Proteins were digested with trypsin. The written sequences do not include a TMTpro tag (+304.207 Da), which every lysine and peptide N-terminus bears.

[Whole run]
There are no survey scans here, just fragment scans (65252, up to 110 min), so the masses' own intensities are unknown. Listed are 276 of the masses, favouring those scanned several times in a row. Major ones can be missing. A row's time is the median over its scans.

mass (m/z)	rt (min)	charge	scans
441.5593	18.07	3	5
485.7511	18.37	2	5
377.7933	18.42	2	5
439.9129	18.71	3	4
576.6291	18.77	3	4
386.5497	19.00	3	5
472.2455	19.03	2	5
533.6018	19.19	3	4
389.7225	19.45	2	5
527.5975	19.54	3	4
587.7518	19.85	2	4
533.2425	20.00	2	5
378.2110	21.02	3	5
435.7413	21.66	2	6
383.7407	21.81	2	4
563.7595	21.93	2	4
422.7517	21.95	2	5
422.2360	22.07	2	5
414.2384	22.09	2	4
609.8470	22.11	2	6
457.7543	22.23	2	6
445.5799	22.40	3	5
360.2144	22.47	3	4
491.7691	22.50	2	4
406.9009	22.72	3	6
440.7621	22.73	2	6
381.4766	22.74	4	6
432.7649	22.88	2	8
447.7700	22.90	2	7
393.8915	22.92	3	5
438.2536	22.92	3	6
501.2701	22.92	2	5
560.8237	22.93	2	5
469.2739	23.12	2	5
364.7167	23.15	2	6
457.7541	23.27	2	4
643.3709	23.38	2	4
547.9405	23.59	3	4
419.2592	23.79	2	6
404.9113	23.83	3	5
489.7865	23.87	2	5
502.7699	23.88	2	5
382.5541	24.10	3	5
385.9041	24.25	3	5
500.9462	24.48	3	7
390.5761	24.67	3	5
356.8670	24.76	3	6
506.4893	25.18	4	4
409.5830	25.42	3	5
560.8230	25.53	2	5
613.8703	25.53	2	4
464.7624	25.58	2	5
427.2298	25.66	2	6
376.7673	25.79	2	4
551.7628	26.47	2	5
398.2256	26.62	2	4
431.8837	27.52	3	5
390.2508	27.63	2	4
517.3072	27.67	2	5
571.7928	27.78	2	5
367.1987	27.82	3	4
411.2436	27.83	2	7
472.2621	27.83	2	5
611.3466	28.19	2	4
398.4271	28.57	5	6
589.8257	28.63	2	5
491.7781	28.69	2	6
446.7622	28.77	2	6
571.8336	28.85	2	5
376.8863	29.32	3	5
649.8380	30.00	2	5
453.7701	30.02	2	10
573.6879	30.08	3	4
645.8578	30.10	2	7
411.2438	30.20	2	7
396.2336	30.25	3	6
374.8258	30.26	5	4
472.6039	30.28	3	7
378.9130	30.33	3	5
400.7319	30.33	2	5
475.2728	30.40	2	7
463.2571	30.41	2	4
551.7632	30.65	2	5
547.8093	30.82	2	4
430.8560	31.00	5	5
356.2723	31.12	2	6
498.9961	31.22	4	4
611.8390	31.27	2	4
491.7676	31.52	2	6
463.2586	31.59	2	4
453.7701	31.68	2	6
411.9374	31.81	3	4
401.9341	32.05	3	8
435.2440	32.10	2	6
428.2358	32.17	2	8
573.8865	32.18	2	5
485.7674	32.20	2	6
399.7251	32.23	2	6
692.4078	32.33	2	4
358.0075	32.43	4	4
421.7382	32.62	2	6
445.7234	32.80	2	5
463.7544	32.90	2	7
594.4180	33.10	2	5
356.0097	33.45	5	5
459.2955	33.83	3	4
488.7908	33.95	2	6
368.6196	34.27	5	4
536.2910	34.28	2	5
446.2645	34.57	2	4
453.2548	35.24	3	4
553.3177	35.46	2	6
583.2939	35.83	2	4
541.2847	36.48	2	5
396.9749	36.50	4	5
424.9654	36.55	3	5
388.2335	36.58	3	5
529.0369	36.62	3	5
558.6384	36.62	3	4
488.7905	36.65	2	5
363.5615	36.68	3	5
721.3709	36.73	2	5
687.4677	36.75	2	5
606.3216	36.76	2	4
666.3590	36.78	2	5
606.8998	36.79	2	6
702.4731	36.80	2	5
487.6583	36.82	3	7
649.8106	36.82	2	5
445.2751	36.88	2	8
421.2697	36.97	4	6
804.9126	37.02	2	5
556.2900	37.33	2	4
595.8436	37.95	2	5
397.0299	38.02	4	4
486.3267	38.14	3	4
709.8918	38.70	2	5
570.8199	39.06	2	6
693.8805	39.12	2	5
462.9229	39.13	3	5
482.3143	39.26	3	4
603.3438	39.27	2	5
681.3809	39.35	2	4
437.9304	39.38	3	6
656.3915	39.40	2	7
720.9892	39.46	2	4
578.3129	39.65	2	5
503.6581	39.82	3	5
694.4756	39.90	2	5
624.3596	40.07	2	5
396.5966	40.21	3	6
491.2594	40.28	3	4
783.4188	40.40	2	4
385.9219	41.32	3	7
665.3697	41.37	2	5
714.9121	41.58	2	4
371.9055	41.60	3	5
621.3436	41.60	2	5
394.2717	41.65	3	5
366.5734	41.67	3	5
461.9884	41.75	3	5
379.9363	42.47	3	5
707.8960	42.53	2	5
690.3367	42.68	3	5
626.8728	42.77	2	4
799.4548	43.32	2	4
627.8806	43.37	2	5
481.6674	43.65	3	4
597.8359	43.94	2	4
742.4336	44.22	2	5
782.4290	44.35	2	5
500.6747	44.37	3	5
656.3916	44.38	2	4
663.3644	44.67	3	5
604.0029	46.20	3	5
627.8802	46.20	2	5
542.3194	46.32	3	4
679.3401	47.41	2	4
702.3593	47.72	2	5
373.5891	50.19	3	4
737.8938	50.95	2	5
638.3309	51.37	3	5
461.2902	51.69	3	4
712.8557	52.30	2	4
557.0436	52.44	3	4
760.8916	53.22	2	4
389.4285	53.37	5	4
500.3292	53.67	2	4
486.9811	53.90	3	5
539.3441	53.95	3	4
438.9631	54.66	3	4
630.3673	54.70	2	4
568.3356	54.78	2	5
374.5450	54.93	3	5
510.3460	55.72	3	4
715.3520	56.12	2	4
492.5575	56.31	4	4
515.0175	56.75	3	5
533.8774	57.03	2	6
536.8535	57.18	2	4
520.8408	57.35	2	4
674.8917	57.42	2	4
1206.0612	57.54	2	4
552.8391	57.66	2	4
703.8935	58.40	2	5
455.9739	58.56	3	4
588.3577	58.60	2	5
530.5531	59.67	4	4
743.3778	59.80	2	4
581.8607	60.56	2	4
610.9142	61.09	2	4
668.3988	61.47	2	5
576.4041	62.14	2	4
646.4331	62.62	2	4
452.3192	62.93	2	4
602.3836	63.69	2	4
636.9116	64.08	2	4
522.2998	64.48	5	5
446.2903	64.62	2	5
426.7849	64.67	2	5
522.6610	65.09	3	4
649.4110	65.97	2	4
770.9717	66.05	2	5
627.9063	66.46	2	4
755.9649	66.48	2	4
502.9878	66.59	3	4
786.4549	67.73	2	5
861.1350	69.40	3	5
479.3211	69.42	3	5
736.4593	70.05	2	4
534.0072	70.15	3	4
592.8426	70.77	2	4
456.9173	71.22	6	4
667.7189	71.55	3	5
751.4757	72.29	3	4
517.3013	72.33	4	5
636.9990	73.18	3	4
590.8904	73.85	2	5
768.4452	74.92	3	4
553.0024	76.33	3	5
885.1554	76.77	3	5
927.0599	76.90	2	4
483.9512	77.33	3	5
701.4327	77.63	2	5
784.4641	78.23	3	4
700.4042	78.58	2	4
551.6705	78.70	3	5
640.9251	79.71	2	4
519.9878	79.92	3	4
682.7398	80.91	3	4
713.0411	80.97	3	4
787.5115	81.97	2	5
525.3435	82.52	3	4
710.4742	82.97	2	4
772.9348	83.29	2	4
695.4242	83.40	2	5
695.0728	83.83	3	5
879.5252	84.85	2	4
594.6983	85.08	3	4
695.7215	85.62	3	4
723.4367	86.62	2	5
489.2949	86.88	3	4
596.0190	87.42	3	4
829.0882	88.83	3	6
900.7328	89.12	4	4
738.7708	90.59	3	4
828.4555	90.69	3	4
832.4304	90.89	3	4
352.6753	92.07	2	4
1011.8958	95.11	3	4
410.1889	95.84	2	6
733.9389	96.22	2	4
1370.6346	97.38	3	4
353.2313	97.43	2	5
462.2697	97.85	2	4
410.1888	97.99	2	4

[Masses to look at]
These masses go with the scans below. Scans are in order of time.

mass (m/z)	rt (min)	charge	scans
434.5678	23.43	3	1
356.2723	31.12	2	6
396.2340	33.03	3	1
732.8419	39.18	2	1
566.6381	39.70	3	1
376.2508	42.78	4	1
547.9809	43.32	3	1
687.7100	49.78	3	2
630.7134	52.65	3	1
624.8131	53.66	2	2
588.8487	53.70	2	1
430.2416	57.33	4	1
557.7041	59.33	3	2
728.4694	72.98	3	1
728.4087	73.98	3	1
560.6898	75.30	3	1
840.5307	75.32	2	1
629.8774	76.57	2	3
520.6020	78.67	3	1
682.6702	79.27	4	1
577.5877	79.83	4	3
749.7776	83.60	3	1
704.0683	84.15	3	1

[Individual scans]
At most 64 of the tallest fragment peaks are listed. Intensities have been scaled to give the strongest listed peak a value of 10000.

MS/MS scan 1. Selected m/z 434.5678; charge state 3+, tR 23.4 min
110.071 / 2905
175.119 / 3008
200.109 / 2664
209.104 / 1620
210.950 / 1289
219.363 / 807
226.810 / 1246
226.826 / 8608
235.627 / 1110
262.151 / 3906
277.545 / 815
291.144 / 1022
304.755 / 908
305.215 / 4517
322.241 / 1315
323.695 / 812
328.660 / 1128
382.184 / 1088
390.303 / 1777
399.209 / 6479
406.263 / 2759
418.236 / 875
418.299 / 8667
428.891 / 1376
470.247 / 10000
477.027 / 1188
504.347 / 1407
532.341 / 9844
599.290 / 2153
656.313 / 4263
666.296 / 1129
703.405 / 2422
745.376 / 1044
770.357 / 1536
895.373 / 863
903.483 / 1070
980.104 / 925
Call: INNGEAHSR
Match confidence: 99%
Peak annotations:
ion	m/z
immonium H	110.071
y_1	175.119
y_3++	200.109
internal AH	209.104
y_4++	235.627
y_2	262.151
y_5-H2O++	291.144
tag ion	305.215
y_6++	328.660
y_3-NH3	382.184
a_1	390.303
y_3	399.209
b_1	418.299
precursor-NH3+++	428.891
y_4	470.247
a_2	504.347
b_2	532.341
y_5	599.290
y_6	656.313
b_4	703.405
y_7	770.357
b_6	903.483

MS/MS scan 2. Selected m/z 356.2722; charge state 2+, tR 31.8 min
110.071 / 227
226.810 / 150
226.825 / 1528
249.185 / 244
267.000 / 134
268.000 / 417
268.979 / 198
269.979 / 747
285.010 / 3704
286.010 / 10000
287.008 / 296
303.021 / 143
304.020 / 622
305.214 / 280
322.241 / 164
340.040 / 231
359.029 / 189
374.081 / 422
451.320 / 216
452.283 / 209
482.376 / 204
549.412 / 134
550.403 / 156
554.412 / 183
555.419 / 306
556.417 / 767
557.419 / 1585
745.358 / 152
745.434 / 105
Call: not identified

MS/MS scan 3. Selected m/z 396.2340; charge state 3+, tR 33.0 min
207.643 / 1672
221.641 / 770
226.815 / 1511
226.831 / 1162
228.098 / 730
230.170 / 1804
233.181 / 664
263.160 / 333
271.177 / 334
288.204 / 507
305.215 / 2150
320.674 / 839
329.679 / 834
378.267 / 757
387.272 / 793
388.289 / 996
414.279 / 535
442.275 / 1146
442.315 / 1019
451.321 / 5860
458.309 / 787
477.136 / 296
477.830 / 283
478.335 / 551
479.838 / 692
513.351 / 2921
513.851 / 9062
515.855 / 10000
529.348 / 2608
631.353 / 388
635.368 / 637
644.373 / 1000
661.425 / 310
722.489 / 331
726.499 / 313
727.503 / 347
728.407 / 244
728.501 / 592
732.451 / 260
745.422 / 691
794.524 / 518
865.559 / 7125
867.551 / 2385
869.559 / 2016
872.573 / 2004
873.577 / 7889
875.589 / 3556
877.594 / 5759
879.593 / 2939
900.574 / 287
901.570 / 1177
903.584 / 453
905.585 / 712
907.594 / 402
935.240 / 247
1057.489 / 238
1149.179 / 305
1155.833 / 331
Call: HTDAAVLR
Match confidence: 90%
Peak annotations:
ion	m/z
b_1++	221.641
b_2-H2O++	263.160
y_2-NH3	271.177
y_2	288.204
tag ion	305.215
b_3-H2O++	320.674
b_3++	329.679
y_3	387.272
a_1	414.279
b_1	442.275
y_4	458.309
y_5	529.348
y_6	644.373
y_7	745.422

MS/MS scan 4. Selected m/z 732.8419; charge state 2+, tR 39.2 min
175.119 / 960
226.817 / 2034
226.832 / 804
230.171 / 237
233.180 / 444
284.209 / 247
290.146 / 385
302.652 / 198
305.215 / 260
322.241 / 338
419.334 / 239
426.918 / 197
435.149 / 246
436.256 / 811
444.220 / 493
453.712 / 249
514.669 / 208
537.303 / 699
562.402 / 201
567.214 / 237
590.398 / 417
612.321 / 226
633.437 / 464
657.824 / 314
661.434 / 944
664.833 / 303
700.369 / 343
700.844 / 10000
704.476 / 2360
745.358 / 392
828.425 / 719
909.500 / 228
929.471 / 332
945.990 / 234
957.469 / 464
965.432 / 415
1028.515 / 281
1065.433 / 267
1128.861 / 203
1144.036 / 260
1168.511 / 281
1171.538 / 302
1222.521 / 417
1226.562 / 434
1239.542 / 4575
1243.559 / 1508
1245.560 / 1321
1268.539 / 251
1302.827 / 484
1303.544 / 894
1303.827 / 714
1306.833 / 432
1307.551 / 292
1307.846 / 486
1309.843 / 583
Call: MTYQEAM[Oxidation]DR
Match confidence: 90%
Peak annotations:
ion	m/z
y_1	175.119
y_2	290.146
tag ion	305.215
b_1	436.256
y_4-CH4SO	444.220
b_2	537.303
b_3	700.369
precursor-CH4SO++	700.844
b_4	828.425
a_5	929.471
b_5	957.469
y_8-CH4SO	965.432
b_6	1028.515

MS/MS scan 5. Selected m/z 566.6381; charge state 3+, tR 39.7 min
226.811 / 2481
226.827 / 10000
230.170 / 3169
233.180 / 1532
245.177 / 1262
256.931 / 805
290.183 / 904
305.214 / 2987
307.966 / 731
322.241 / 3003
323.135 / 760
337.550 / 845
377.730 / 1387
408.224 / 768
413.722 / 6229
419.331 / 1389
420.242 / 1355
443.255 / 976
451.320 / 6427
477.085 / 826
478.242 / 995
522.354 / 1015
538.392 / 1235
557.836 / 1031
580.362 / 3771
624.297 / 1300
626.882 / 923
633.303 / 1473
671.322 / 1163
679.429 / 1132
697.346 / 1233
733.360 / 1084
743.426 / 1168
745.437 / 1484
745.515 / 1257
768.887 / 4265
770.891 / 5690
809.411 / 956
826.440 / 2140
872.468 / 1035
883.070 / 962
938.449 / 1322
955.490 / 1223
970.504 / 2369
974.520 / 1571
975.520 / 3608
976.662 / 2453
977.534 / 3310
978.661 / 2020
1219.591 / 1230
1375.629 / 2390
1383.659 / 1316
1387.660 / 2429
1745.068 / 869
Call: RSYDEYEK
Match confidence: 98%
Peak annotations:
ion	m/z
tag ion	305.214
b_4++	413.722
y_1	451.320
b_5++	478.242
y_2	580.362
b_7++	624.297
y_3	743.426
b_4-NH3	809.411
b_4	826.440
y_4	872.468
b_5-NH3	938.449
y_7-H2O	1219.591

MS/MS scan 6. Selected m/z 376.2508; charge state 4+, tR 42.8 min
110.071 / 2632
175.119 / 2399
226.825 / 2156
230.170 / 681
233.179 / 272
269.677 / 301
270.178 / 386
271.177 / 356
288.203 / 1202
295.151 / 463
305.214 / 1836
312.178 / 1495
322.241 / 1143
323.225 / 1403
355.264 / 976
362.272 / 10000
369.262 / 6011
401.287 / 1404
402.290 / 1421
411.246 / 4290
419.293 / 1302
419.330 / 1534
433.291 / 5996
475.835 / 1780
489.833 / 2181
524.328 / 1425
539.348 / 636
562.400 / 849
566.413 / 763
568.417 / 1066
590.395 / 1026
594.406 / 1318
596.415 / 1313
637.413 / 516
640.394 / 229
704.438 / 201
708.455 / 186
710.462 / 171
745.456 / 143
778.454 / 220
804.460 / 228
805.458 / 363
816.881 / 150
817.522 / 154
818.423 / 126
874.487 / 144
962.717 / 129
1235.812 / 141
Call: KQLIVHR
Match confidence: 99%
Peak annotations:
ion	m/z
immonium H	110.071
y_1	175.119
y_2-NH3	295.151
tag ion	305.214
y_2	312.178
b_1++	369.262
y_3	411.246
b_2++	433.291
b_3++	489.833
y_4	524.328
y_5	637.413

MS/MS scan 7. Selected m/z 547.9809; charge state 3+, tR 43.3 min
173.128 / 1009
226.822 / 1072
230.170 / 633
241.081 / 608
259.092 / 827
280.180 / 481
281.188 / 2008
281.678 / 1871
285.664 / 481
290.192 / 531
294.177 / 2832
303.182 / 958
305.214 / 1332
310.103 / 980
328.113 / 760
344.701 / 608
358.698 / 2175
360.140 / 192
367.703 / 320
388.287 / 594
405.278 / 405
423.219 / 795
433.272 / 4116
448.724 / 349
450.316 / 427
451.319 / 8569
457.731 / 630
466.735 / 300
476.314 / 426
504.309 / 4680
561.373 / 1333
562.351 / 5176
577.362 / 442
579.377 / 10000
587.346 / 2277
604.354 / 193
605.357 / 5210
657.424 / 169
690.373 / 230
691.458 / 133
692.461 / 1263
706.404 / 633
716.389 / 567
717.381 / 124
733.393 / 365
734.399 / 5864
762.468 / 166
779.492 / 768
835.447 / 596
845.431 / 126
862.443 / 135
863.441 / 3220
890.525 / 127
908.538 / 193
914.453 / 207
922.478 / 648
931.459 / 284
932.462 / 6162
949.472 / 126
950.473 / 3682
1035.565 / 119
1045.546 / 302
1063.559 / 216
Call: QATEESIQK
Match confidence: 99%
Peak annotations:
ion	m/z
internal EE-H2O	241.081
internal EE	259.092
y_2-NH3++	281.678
y_2++	290.192
tag ion	305.214
internal TEE	360.140
a_1	405.278
b_1	433.272
y_1	451.319
a_2	476.314
b_2	504.309
y_2-NH3	562.351
a_3	577.362
y_2	579.377
b_3-H2O	587.346
b_3	605.357
y_3	692.461
a_4	706.404
b_4-H2O	716.389
b_4	734.399
y_4-NH3	762.468
y_4	779.492
a_5	835.447
b_5-H2O	845.431
b_5	863.441
y_5-H2O	890.525
y_5	908.538
a_6	922.478
b_6-H2O	932.462
b_6	950.473
a_7	1035.565
b_7-H2O	1045.546
b_7	1063.559

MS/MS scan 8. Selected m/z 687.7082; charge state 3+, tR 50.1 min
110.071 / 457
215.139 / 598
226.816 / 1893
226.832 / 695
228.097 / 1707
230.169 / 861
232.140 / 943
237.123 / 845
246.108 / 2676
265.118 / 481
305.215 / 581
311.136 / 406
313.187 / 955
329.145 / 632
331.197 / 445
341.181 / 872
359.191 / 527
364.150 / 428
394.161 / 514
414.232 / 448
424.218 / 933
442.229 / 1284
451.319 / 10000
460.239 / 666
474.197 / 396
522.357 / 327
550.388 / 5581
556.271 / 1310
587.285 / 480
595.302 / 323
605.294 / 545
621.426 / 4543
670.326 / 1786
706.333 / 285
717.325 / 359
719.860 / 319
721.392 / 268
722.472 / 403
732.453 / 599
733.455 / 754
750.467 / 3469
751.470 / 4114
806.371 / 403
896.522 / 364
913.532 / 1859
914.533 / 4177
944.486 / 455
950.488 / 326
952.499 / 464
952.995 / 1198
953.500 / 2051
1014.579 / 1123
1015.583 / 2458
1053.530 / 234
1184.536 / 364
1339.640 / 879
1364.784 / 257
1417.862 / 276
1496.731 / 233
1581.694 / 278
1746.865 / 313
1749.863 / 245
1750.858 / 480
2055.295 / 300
Call: YNREEDIDVTAK
Match confidence: 90%
Peak annotations:
ion	m/z
tag ion	305.215
y_1	451.319
y_2	522.357
b_6++	556.271
b_8++	670.326
b_9++	719.860
b_3-NH3	721.392
y_4	722.472
b_8	1339.640

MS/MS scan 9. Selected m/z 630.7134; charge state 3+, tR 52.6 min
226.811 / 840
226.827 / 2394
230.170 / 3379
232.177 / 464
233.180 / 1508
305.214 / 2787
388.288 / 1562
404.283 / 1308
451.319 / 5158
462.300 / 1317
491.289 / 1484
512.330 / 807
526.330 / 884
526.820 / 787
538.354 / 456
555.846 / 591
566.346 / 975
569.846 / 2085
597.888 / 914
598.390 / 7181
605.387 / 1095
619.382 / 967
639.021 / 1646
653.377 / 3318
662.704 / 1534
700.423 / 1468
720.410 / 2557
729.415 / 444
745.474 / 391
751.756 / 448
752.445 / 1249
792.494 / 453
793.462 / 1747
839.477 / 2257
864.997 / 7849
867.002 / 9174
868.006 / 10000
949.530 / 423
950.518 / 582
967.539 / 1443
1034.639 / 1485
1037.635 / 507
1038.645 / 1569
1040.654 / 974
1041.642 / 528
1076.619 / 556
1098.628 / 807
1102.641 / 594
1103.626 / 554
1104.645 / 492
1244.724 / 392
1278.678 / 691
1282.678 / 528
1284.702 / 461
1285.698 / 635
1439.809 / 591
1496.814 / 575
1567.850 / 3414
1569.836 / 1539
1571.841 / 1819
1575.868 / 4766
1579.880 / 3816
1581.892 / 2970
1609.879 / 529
Call: WKQSVSDK
Match confidence: 99%
Peak annotations:
ion	m/z
tag ion	305.214
y_1	451.319
b_2++	462.300
b_1	491.289
b_3++	526.330
y_2	566.346
b_4++	569.846
b_5++	619.382
y_3	653.377
y_7++	700.423
b_7++	720.410
y_4	752.445
y_5	839.477
y_6-H2O	949.530
y_6-NH3	950.518
y_6	967.539
b_7	1439.809

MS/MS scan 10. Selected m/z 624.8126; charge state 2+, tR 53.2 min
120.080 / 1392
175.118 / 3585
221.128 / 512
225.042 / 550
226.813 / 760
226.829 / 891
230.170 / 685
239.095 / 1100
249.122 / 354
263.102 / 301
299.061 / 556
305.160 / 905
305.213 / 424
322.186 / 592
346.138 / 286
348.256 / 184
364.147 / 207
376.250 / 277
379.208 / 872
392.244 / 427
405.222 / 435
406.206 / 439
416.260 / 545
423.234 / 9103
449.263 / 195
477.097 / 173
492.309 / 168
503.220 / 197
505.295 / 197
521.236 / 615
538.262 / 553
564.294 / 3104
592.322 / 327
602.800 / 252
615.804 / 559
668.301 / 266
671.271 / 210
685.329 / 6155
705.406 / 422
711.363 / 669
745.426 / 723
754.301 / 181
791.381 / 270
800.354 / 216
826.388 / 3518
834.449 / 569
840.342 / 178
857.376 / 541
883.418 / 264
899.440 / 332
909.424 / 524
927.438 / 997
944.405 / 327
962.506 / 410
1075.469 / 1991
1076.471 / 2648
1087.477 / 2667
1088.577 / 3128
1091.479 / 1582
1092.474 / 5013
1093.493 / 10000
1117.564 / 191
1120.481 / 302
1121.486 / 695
Call: SGDFDTFR
Match confidence: 99%
Peak annotations:
ion	m/z
immonium F	120.080
y_1	175.118
internal TF-CO	221.128
internal TF	249.122
internal DF	263.102
y_2-NH3	305.160
tag ion	305.213
y_2	322.186
internal FDT-H2O	346.138
internal FDT	364.147
b_1	392.244
y_3-H2O	405.222
y_3-NH3	406.206
y_3	423.234
b_2	449.263
y_4-NH3	521.236
y_4	538.262
b_3	564.294
precursor-H2O++	615.804
y_5-NH3	668.301
y_5	685.329
b_4	711.363
y_6	800.354
b_5	826.388
y_7-NH3	840.342
y_7	857.376
a_6	899.440
b_6-H2O	909.424
b_6	927.438
Probable co-eluting peptide: AESLEQLR/2 at m/z 625.36, with y_3 416.260, b_2 505.295, b_3 592.322, b_4 705.406, b_5 834.449, b_6 962.506

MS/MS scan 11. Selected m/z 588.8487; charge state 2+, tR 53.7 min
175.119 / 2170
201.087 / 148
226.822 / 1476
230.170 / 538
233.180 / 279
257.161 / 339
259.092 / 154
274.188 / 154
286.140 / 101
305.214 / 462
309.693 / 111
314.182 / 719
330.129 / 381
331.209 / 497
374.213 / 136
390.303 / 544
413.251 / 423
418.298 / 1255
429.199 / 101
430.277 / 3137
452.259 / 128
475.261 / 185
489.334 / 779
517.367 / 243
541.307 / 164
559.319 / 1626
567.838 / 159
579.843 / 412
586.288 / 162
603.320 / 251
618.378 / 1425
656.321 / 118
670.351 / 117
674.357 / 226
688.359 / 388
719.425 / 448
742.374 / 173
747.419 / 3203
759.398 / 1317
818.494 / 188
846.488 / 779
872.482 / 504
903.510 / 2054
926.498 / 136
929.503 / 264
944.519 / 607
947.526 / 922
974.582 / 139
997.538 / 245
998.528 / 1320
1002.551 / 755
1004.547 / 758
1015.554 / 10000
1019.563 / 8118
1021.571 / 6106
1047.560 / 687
Call: LAEEVGVR
Match confidence: 99%
Peak annotations:
ion	m/z
y_1	175.119
y_2-NH3	257.161
y_2	274.188
internal EVG	286.140
tag ion	305.214
y_3-NH3	314.182
internal AEE	330.129
y_3	331.209
a_1	390.303
y_4-NH3	413.251
b_1	418.298
internal AEEV	429.199
y_4	430.277
b_2	489.334
y_5-H2O	541.307
y_5	559.319
precursor-H2O++	579.843
b_3	618.378
y_6-H2O	670.351
y_6	688.359
a_4	719.425
y_7-NH3	742.374
b_4	747.419
y_7	759.398
a_5	818.494
b_5	846.488
b_6	903.510

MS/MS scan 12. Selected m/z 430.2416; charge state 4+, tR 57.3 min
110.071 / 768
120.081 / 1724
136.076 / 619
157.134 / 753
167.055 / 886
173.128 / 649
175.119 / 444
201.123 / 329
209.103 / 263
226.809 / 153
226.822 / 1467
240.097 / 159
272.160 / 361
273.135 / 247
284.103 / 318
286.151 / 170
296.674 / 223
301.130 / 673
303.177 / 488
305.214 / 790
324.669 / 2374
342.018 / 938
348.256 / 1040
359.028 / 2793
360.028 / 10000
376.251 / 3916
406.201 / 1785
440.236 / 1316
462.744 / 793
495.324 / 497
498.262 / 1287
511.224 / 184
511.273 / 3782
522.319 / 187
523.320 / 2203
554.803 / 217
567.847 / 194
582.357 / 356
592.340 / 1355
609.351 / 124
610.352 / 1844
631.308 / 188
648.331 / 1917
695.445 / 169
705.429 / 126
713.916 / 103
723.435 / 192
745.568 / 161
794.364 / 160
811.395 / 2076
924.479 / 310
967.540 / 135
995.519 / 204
Call: AFSLAIYHAHQR
Match confidence: 99%
Peak annotations:
ion	m/z
immonium H	110.071
immonium F	120.081
immonium Y	136.076
internal SL-CO	173.128
y_1	175.119
internal SL	201.123
internal HA	209.103
internal SLA	272.160
internal YH-CO	273.135
y_2-NH3	286.151
internal YH	301.130
y_2	303.177
tag ion	305.214
y_5++	324.669
a_1	348.256
b_1	376.251
y_6++	406.201
y_3	440.236
y_7++	462.744
a_2	495.324
y_8++	498.262
y_4	511.273
b_2	523.320
y_9++	554.803
a_3	582.357
b_3-H2O	592.340
b_3	610.352
y_5-NH3	631.308
y_5	648.331
a_4	695.445
b_4-H2O	705.429
b_4	723.435
y_6-NH3	794.364
y_6	811.395
y_7	924.479
y_8	995.519

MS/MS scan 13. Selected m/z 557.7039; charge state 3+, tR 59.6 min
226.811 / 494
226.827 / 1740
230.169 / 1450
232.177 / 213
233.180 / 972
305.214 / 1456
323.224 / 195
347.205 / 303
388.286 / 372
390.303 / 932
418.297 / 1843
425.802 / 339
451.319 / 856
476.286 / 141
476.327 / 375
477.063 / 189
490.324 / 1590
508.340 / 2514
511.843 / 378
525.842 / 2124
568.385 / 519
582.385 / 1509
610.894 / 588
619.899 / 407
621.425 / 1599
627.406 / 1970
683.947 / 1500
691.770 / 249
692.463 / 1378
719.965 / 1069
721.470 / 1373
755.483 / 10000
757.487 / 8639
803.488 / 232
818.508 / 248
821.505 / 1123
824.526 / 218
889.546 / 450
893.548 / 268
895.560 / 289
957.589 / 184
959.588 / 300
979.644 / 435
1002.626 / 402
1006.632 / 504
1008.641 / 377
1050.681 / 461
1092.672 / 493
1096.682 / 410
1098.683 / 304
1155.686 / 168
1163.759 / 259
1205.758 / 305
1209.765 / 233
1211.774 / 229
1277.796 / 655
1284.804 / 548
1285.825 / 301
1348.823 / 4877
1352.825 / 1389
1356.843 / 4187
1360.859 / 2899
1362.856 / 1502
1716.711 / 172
Call: IKEALGK
Match confidence: 99%
Peak annotations:
ion	m/z
tag ion	305.214
a_1	390.303
b_1	418.297
b_2++	425.802
y_1	451.319
b_3++	490.324
y_2	508.340
b_4++	525.842
b_5++	582.385
b_6++	610.894
y_3	621.425
y_6++	627.406
y_4	692.463
y_5-H2O	803.488
y_5	821.505
b_3	979.644
b_4	1050.681
b_5	1163.759

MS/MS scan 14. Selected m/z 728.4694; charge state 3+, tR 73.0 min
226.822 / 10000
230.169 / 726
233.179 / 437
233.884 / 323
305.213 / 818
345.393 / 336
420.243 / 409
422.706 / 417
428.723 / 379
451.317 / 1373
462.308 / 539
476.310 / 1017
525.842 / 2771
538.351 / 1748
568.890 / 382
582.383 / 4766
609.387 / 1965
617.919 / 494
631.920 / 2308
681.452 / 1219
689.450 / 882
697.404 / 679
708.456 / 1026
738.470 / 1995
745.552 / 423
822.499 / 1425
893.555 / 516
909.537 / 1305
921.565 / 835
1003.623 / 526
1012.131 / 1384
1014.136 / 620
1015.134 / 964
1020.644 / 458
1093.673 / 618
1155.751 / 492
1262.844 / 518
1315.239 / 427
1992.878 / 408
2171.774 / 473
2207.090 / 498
Call: DKVVLVVNVASK
Match confidence: 99%
Peak annotations:
ion	m/z
tag ion	305.213
b_1	420.243
y_1	451.317
b_3++	476.310
b_4++	525.842
y_2	538.351
b_5++	582.383
y_3	609.387
b_6++	631.920
b_7++	681.452
y_4	708.456
b_8++	738.470
y_5	822.499
y_6	921.565
y_7	1020.644
b_6	1262.844

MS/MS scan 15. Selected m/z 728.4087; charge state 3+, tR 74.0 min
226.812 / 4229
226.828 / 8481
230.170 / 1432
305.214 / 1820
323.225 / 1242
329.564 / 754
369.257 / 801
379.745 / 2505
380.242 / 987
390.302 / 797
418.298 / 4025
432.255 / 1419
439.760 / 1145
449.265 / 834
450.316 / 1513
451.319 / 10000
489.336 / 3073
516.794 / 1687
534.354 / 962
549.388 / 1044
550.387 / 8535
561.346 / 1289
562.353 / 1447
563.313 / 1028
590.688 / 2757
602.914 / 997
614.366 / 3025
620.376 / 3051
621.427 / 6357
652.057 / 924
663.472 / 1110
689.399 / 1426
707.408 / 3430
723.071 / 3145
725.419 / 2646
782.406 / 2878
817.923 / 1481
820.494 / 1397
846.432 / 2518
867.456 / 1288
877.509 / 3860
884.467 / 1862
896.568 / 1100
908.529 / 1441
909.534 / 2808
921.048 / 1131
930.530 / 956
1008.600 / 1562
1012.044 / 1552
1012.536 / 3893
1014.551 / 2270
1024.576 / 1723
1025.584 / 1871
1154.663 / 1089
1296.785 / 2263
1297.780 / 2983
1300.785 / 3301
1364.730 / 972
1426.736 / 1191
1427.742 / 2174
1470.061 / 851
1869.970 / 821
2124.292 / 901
Call: LAMSLGFQTGDHAVK
Match confidence: 99%
Peak annotations:
ion	m/z
tag ion	305.214
y_4++	379.745
a_1	390.302
b_1	418.298
y_1	451.319
b_2	489.336
y_2	550.387
b_3	620.376
y_3	621.427
b_4-H2O	689.399
b_4	707.408
b_5	820.494
b_6	877.509
y_6	930.530
y_7-NH3	1014.551
b_7	1024.576
b_7 isotope	1025.584

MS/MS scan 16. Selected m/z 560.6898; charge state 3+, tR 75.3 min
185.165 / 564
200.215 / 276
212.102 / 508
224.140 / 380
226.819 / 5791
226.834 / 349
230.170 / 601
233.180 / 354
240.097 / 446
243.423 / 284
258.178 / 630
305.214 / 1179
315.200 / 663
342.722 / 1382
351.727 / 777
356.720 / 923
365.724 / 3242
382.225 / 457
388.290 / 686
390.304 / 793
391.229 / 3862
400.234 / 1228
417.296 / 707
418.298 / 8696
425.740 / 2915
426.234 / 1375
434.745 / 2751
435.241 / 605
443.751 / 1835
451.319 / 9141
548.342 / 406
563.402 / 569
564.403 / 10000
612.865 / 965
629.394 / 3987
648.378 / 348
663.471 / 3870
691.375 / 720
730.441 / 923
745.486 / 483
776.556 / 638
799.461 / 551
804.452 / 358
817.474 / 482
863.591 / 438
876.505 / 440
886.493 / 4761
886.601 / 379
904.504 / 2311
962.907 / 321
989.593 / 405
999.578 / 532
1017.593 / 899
Call: LPNTSSLVLK
Match confidence: 99%
Peak annotations:
ion	m/z
internal PN	212.102
tag ion	305.214
a_1	390.304
b_1	418.298
y_1	451.319
y_2	564.403
b_3	629.394
y_3	663.471
b_4	730.441
y_4	776.556
b_5-H2O	799.461
b_5	817.474
y_5	863.591
a_6	876.505
b_6-H2O	886.493
b_6	904.504
a_7	989.593
b_7-H2O	999.578
b_7	1017.593

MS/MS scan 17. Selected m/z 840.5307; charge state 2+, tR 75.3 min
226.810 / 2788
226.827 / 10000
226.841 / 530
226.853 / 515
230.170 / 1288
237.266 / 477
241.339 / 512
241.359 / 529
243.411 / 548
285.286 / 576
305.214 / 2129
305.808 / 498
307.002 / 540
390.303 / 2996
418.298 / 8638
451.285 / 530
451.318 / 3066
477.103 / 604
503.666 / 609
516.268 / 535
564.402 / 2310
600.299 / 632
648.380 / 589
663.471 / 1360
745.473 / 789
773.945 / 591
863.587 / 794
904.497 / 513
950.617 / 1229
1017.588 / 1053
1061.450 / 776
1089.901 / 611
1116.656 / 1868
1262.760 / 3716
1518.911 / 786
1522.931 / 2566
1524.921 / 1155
Same neutral mass as scan 16, at another charge and at about the same time. The peaks in common include scan 16's b_1, b_6, b_7, y_1, y_2, y_3 and y_5.
Call: LPNTSSLVLK
Match confidence: 99%
Peak annotations:
ion	m/z
tag ion	305.214
a_1	390.303
b_1	418.298
y_1	451.318
y_2	564.402
internal PNTSSL	600.299
y_3	663.471
y_5	863.587
b_6	904.497
y_6	950.617
b_7	1017.588
b_8	1116.656
y_9	1262.760

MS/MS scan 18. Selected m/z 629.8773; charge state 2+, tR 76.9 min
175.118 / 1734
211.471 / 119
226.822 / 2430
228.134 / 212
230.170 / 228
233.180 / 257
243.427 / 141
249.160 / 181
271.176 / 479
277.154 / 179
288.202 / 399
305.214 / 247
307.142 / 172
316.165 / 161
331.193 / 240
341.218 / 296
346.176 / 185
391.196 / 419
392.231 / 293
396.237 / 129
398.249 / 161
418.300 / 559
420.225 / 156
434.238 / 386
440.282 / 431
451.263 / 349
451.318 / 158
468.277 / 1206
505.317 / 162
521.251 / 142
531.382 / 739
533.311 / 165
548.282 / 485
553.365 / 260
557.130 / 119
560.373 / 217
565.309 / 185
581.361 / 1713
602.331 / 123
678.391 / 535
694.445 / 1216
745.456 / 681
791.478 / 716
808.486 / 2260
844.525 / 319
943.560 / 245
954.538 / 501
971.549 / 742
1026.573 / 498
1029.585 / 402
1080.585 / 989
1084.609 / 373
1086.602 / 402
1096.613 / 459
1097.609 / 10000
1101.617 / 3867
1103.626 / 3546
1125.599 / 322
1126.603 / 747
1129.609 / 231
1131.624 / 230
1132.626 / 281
Call: YIINYLR
Match confidence: 99%
Peak annotations:
ion	m/z
y_1	175.118
y_2-NH3	271.176
y_2	288.202
tag ion	305.214
internal IIN	341.218
internal INY	391.196
y_6++	396.237
y_3-NH3	434.238
a_1	440.282
y_3	451.263
b_1	468.277
y_4-NH3	548.282
a_2	553.365
y_4	565.309
b_2	581.361
y_5	678.391
b_3	694.445
y_6	791.478
b_4	808.486
a_5	943.560
b_5	971.549

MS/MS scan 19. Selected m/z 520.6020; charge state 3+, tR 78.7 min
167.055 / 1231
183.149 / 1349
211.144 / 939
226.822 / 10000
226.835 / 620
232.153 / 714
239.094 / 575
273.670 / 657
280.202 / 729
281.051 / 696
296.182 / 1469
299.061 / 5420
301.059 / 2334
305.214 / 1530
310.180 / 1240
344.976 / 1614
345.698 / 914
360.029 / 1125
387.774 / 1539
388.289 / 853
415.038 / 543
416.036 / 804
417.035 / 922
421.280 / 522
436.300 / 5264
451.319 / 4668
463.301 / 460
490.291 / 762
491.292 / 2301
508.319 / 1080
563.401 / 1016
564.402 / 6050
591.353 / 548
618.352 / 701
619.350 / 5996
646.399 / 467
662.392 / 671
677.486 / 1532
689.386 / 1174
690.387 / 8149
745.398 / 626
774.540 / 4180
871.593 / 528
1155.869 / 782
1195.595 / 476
Call: unidentified

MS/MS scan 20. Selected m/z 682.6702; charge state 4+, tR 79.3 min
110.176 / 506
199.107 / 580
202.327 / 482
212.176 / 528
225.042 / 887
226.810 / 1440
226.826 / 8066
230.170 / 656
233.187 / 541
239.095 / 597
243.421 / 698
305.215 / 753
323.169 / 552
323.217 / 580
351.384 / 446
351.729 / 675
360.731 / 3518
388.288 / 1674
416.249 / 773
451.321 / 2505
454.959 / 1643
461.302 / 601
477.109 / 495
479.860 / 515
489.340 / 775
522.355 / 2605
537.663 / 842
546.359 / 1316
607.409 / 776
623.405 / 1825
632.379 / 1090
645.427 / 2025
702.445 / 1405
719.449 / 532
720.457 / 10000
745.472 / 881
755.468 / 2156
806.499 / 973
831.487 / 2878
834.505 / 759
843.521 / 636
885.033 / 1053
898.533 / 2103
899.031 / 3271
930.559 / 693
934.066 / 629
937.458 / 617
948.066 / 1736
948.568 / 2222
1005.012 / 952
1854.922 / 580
Call: ALGVGEVKFTGQVLPTAK
Match confidence: 99%
Peak annotations:
ion	m/z
internal PT	199.107
tag ion	305.215
y_4-H2O++	351.729
y_4++	360.731
y_1	451.321
b_2	489.340
y_2	522.355
b_3	546.359
y_3	623.405
b_4	645.427
b_5	702.445
y_4	720.457
b_9++	755.468
b_6	831.487
b_11++	834.505
b_12++	898.533
b_12++ isotope	899.031
b_7	930.559
b_13++	948.066
b_13++ isotope	948.568

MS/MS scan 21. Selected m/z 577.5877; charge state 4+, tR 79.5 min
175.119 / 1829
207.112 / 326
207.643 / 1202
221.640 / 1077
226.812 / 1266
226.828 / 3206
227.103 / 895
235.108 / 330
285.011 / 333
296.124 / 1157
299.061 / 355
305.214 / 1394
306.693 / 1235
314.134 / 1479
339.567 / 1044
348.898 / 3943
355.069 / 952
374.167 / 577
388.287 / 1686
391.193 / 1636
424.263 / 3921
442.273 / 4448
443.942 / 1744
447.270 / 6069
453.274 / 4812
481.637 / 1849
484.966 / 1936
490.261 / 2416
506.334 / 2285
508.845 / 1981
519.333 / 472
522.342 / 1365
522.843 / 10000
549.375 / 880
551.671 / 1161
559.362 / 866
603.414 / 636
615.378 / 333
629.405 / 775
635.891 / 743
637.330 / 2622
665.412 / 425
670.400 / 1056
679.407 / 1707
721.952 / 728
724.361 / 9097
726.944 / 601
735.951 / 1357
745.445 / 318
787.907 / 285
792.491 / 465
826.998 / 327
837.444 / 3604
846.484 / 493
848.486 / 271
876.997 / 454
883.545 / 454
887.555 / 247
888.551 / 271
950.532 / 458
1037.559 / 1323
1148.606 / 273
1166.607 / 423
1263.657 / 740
Call: HLGKPESLLSFVTDR
Match confidence: 99%
Peak annotations:
ion	m/z
y_1	175.119
internal SF-CO	207.112
b_1++	221.640
internal PE	227.103
internal SF	235.108
internal PES-H2O	296.124
tag ion	305.214
b_3++	306.693
internal PES	314.134
b_4+++	348.898
y_3-NH3	374.167
y_3	391.193
b_6+++	424.263
b_1	442.273
b_7+++	453.274
y_4	490.261
b_4++	522.843
internal LGK	603.414
b_6++	635.891
y_5	637.330
b_7-H2O++	670.400
b_7++	679.407
y_6	724.361
b_8-H2O++	726.944
b_8++	735.951
b_9++	792.491
b_10-H2O++	826.998
y_7	837.444
y_12++	848.486
y_13++	876.997
y_8	950.532
y_9	1037.559
y_10	1166.607
y_11	1263.657

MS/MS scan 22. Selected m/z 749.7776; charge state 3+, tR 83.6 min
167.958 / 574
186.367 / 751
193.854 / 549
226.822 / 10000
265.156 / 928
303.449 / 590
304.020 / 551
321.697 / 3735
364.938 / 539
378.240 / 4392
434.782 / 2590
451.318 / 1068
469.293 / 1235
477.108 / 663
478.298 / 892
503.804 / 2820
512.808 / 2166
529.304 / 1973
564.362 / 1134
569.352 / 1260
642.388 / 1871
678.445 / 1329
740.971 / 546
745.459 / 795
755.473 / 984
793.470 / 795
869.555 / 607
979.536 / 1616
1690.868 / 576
Call: SHILISSLLGEDLNK
Match confidence: 99%
Peak annotations:
ion	m/z
b_2++	265.156
b_3++	321.697
b_4++	378.240
b_5++	434.782
y_1	451.318
b_6-H2O++	469.293
b_6++	478.298
b_7-H2O++	512.808
b_2	529.304
b_8-H2O++	569.352
b_3	642.388
y_3	678.445
b_4	755.473
y_4	793.470
y_6	979.536

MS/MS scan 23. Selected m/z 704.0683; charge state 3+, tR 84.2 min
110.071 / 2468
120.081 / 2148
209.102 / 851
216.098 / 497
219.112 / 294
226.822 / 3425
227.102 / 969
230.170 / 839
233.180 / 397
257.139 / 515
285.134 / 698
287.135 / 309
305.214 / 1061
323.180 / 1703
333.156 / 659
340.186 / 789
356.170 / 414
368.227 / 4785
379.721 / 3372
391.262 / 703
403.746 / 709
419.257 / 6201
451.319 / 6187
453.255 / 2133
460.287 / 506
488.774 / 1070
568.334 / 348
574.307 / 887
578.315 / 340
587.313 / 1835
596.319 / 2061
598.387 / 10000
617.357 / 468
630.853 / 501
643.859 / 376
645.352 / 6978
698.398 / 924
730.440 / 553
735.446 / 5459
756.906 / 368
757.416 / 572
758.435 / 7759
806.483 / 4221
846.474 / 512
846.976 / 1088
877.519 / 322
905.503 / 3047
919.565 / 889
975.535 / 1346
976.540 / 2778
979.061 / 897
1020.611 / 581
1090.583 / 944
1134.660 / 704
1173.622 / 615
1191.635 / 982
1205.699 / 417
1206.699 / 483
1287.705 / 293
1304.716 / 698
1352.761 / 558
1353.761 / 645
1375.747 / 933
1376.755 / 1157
Call: NPEIFANTLAHFK
Match confidence: 99%
Peak annotations:
ion	m/z
immonium H	110.071
immonium F	120.081
internal AH	209.102
internal NT	216.098
internal FA	219.112
internal PE	227.102
internal HF-CO	257.139
internal HF	285.134
internal ANT	287.135
tag ion	305.214
internal FAN	333.156
internal PEI	340.186
internal AHF	356.170
y_3++	368.227
a_1	391.262
y_4++	403.746
b_1	419.257
y_1	451.319
y_5++	460.287
y_2	598.387
a_3	617.357
b_3	645.352
precursor-NH3+++	698.398
a_4	730.440
y_3	735.446
b_11++	756.906
b_4	758.435
y_4	806.483
y_12++	846.474
b_5	905.503
y_5	919.565
b_6	976.540
y_6	1020.611
b_7	1090.583
y_7	1134.660
b_8-H2O	1173.622
b_8	1191.635
y_8	1205.699
y_8 isotope	1206.699
b_9	1304.716
y_9	1352.761
y_9 isotope	1353.761
b_10	1375.747
b_10 isotope	1376.755

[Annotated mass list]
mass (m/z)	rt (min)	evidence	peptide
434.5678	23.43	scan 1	INNGEAHSR
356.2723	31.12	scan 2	not assigned
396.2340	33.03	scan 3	HTDAAVLR
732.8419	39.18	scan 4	MTYQEAM[Oxidation]DR
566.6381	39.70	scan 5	RSYDEYEK
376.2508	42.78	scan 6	KQLIVHR
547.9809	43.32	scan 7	QATEESIQK
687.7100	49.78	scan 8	YNREEDIDVTAK
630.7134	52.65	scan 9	WKQSVSDK
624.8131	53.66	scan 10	SGDFDTFR
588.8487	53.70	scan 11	LAEEVGVR
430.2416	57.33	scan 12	AFSLAIYHAHQR
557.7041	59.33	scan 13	IKEALGK
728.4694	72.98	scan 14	DKVVLVVNVASK
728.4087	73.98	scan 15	LAMSLGFQTGDHAVK
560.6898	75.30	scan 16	LPNTSSLVLK
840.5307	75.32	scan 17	LPNTSSLVLK
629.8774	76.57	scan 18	YIINYLR
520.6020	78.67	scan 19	not assigned
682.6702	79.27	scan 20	ALGVGEVKFTGQVLPTAK
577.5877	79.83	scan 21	HLGKPESLLSFVTDR
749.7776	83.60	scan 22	SHILISSLLGEDLNK
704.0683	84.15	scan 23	NPEIFANTLAHFK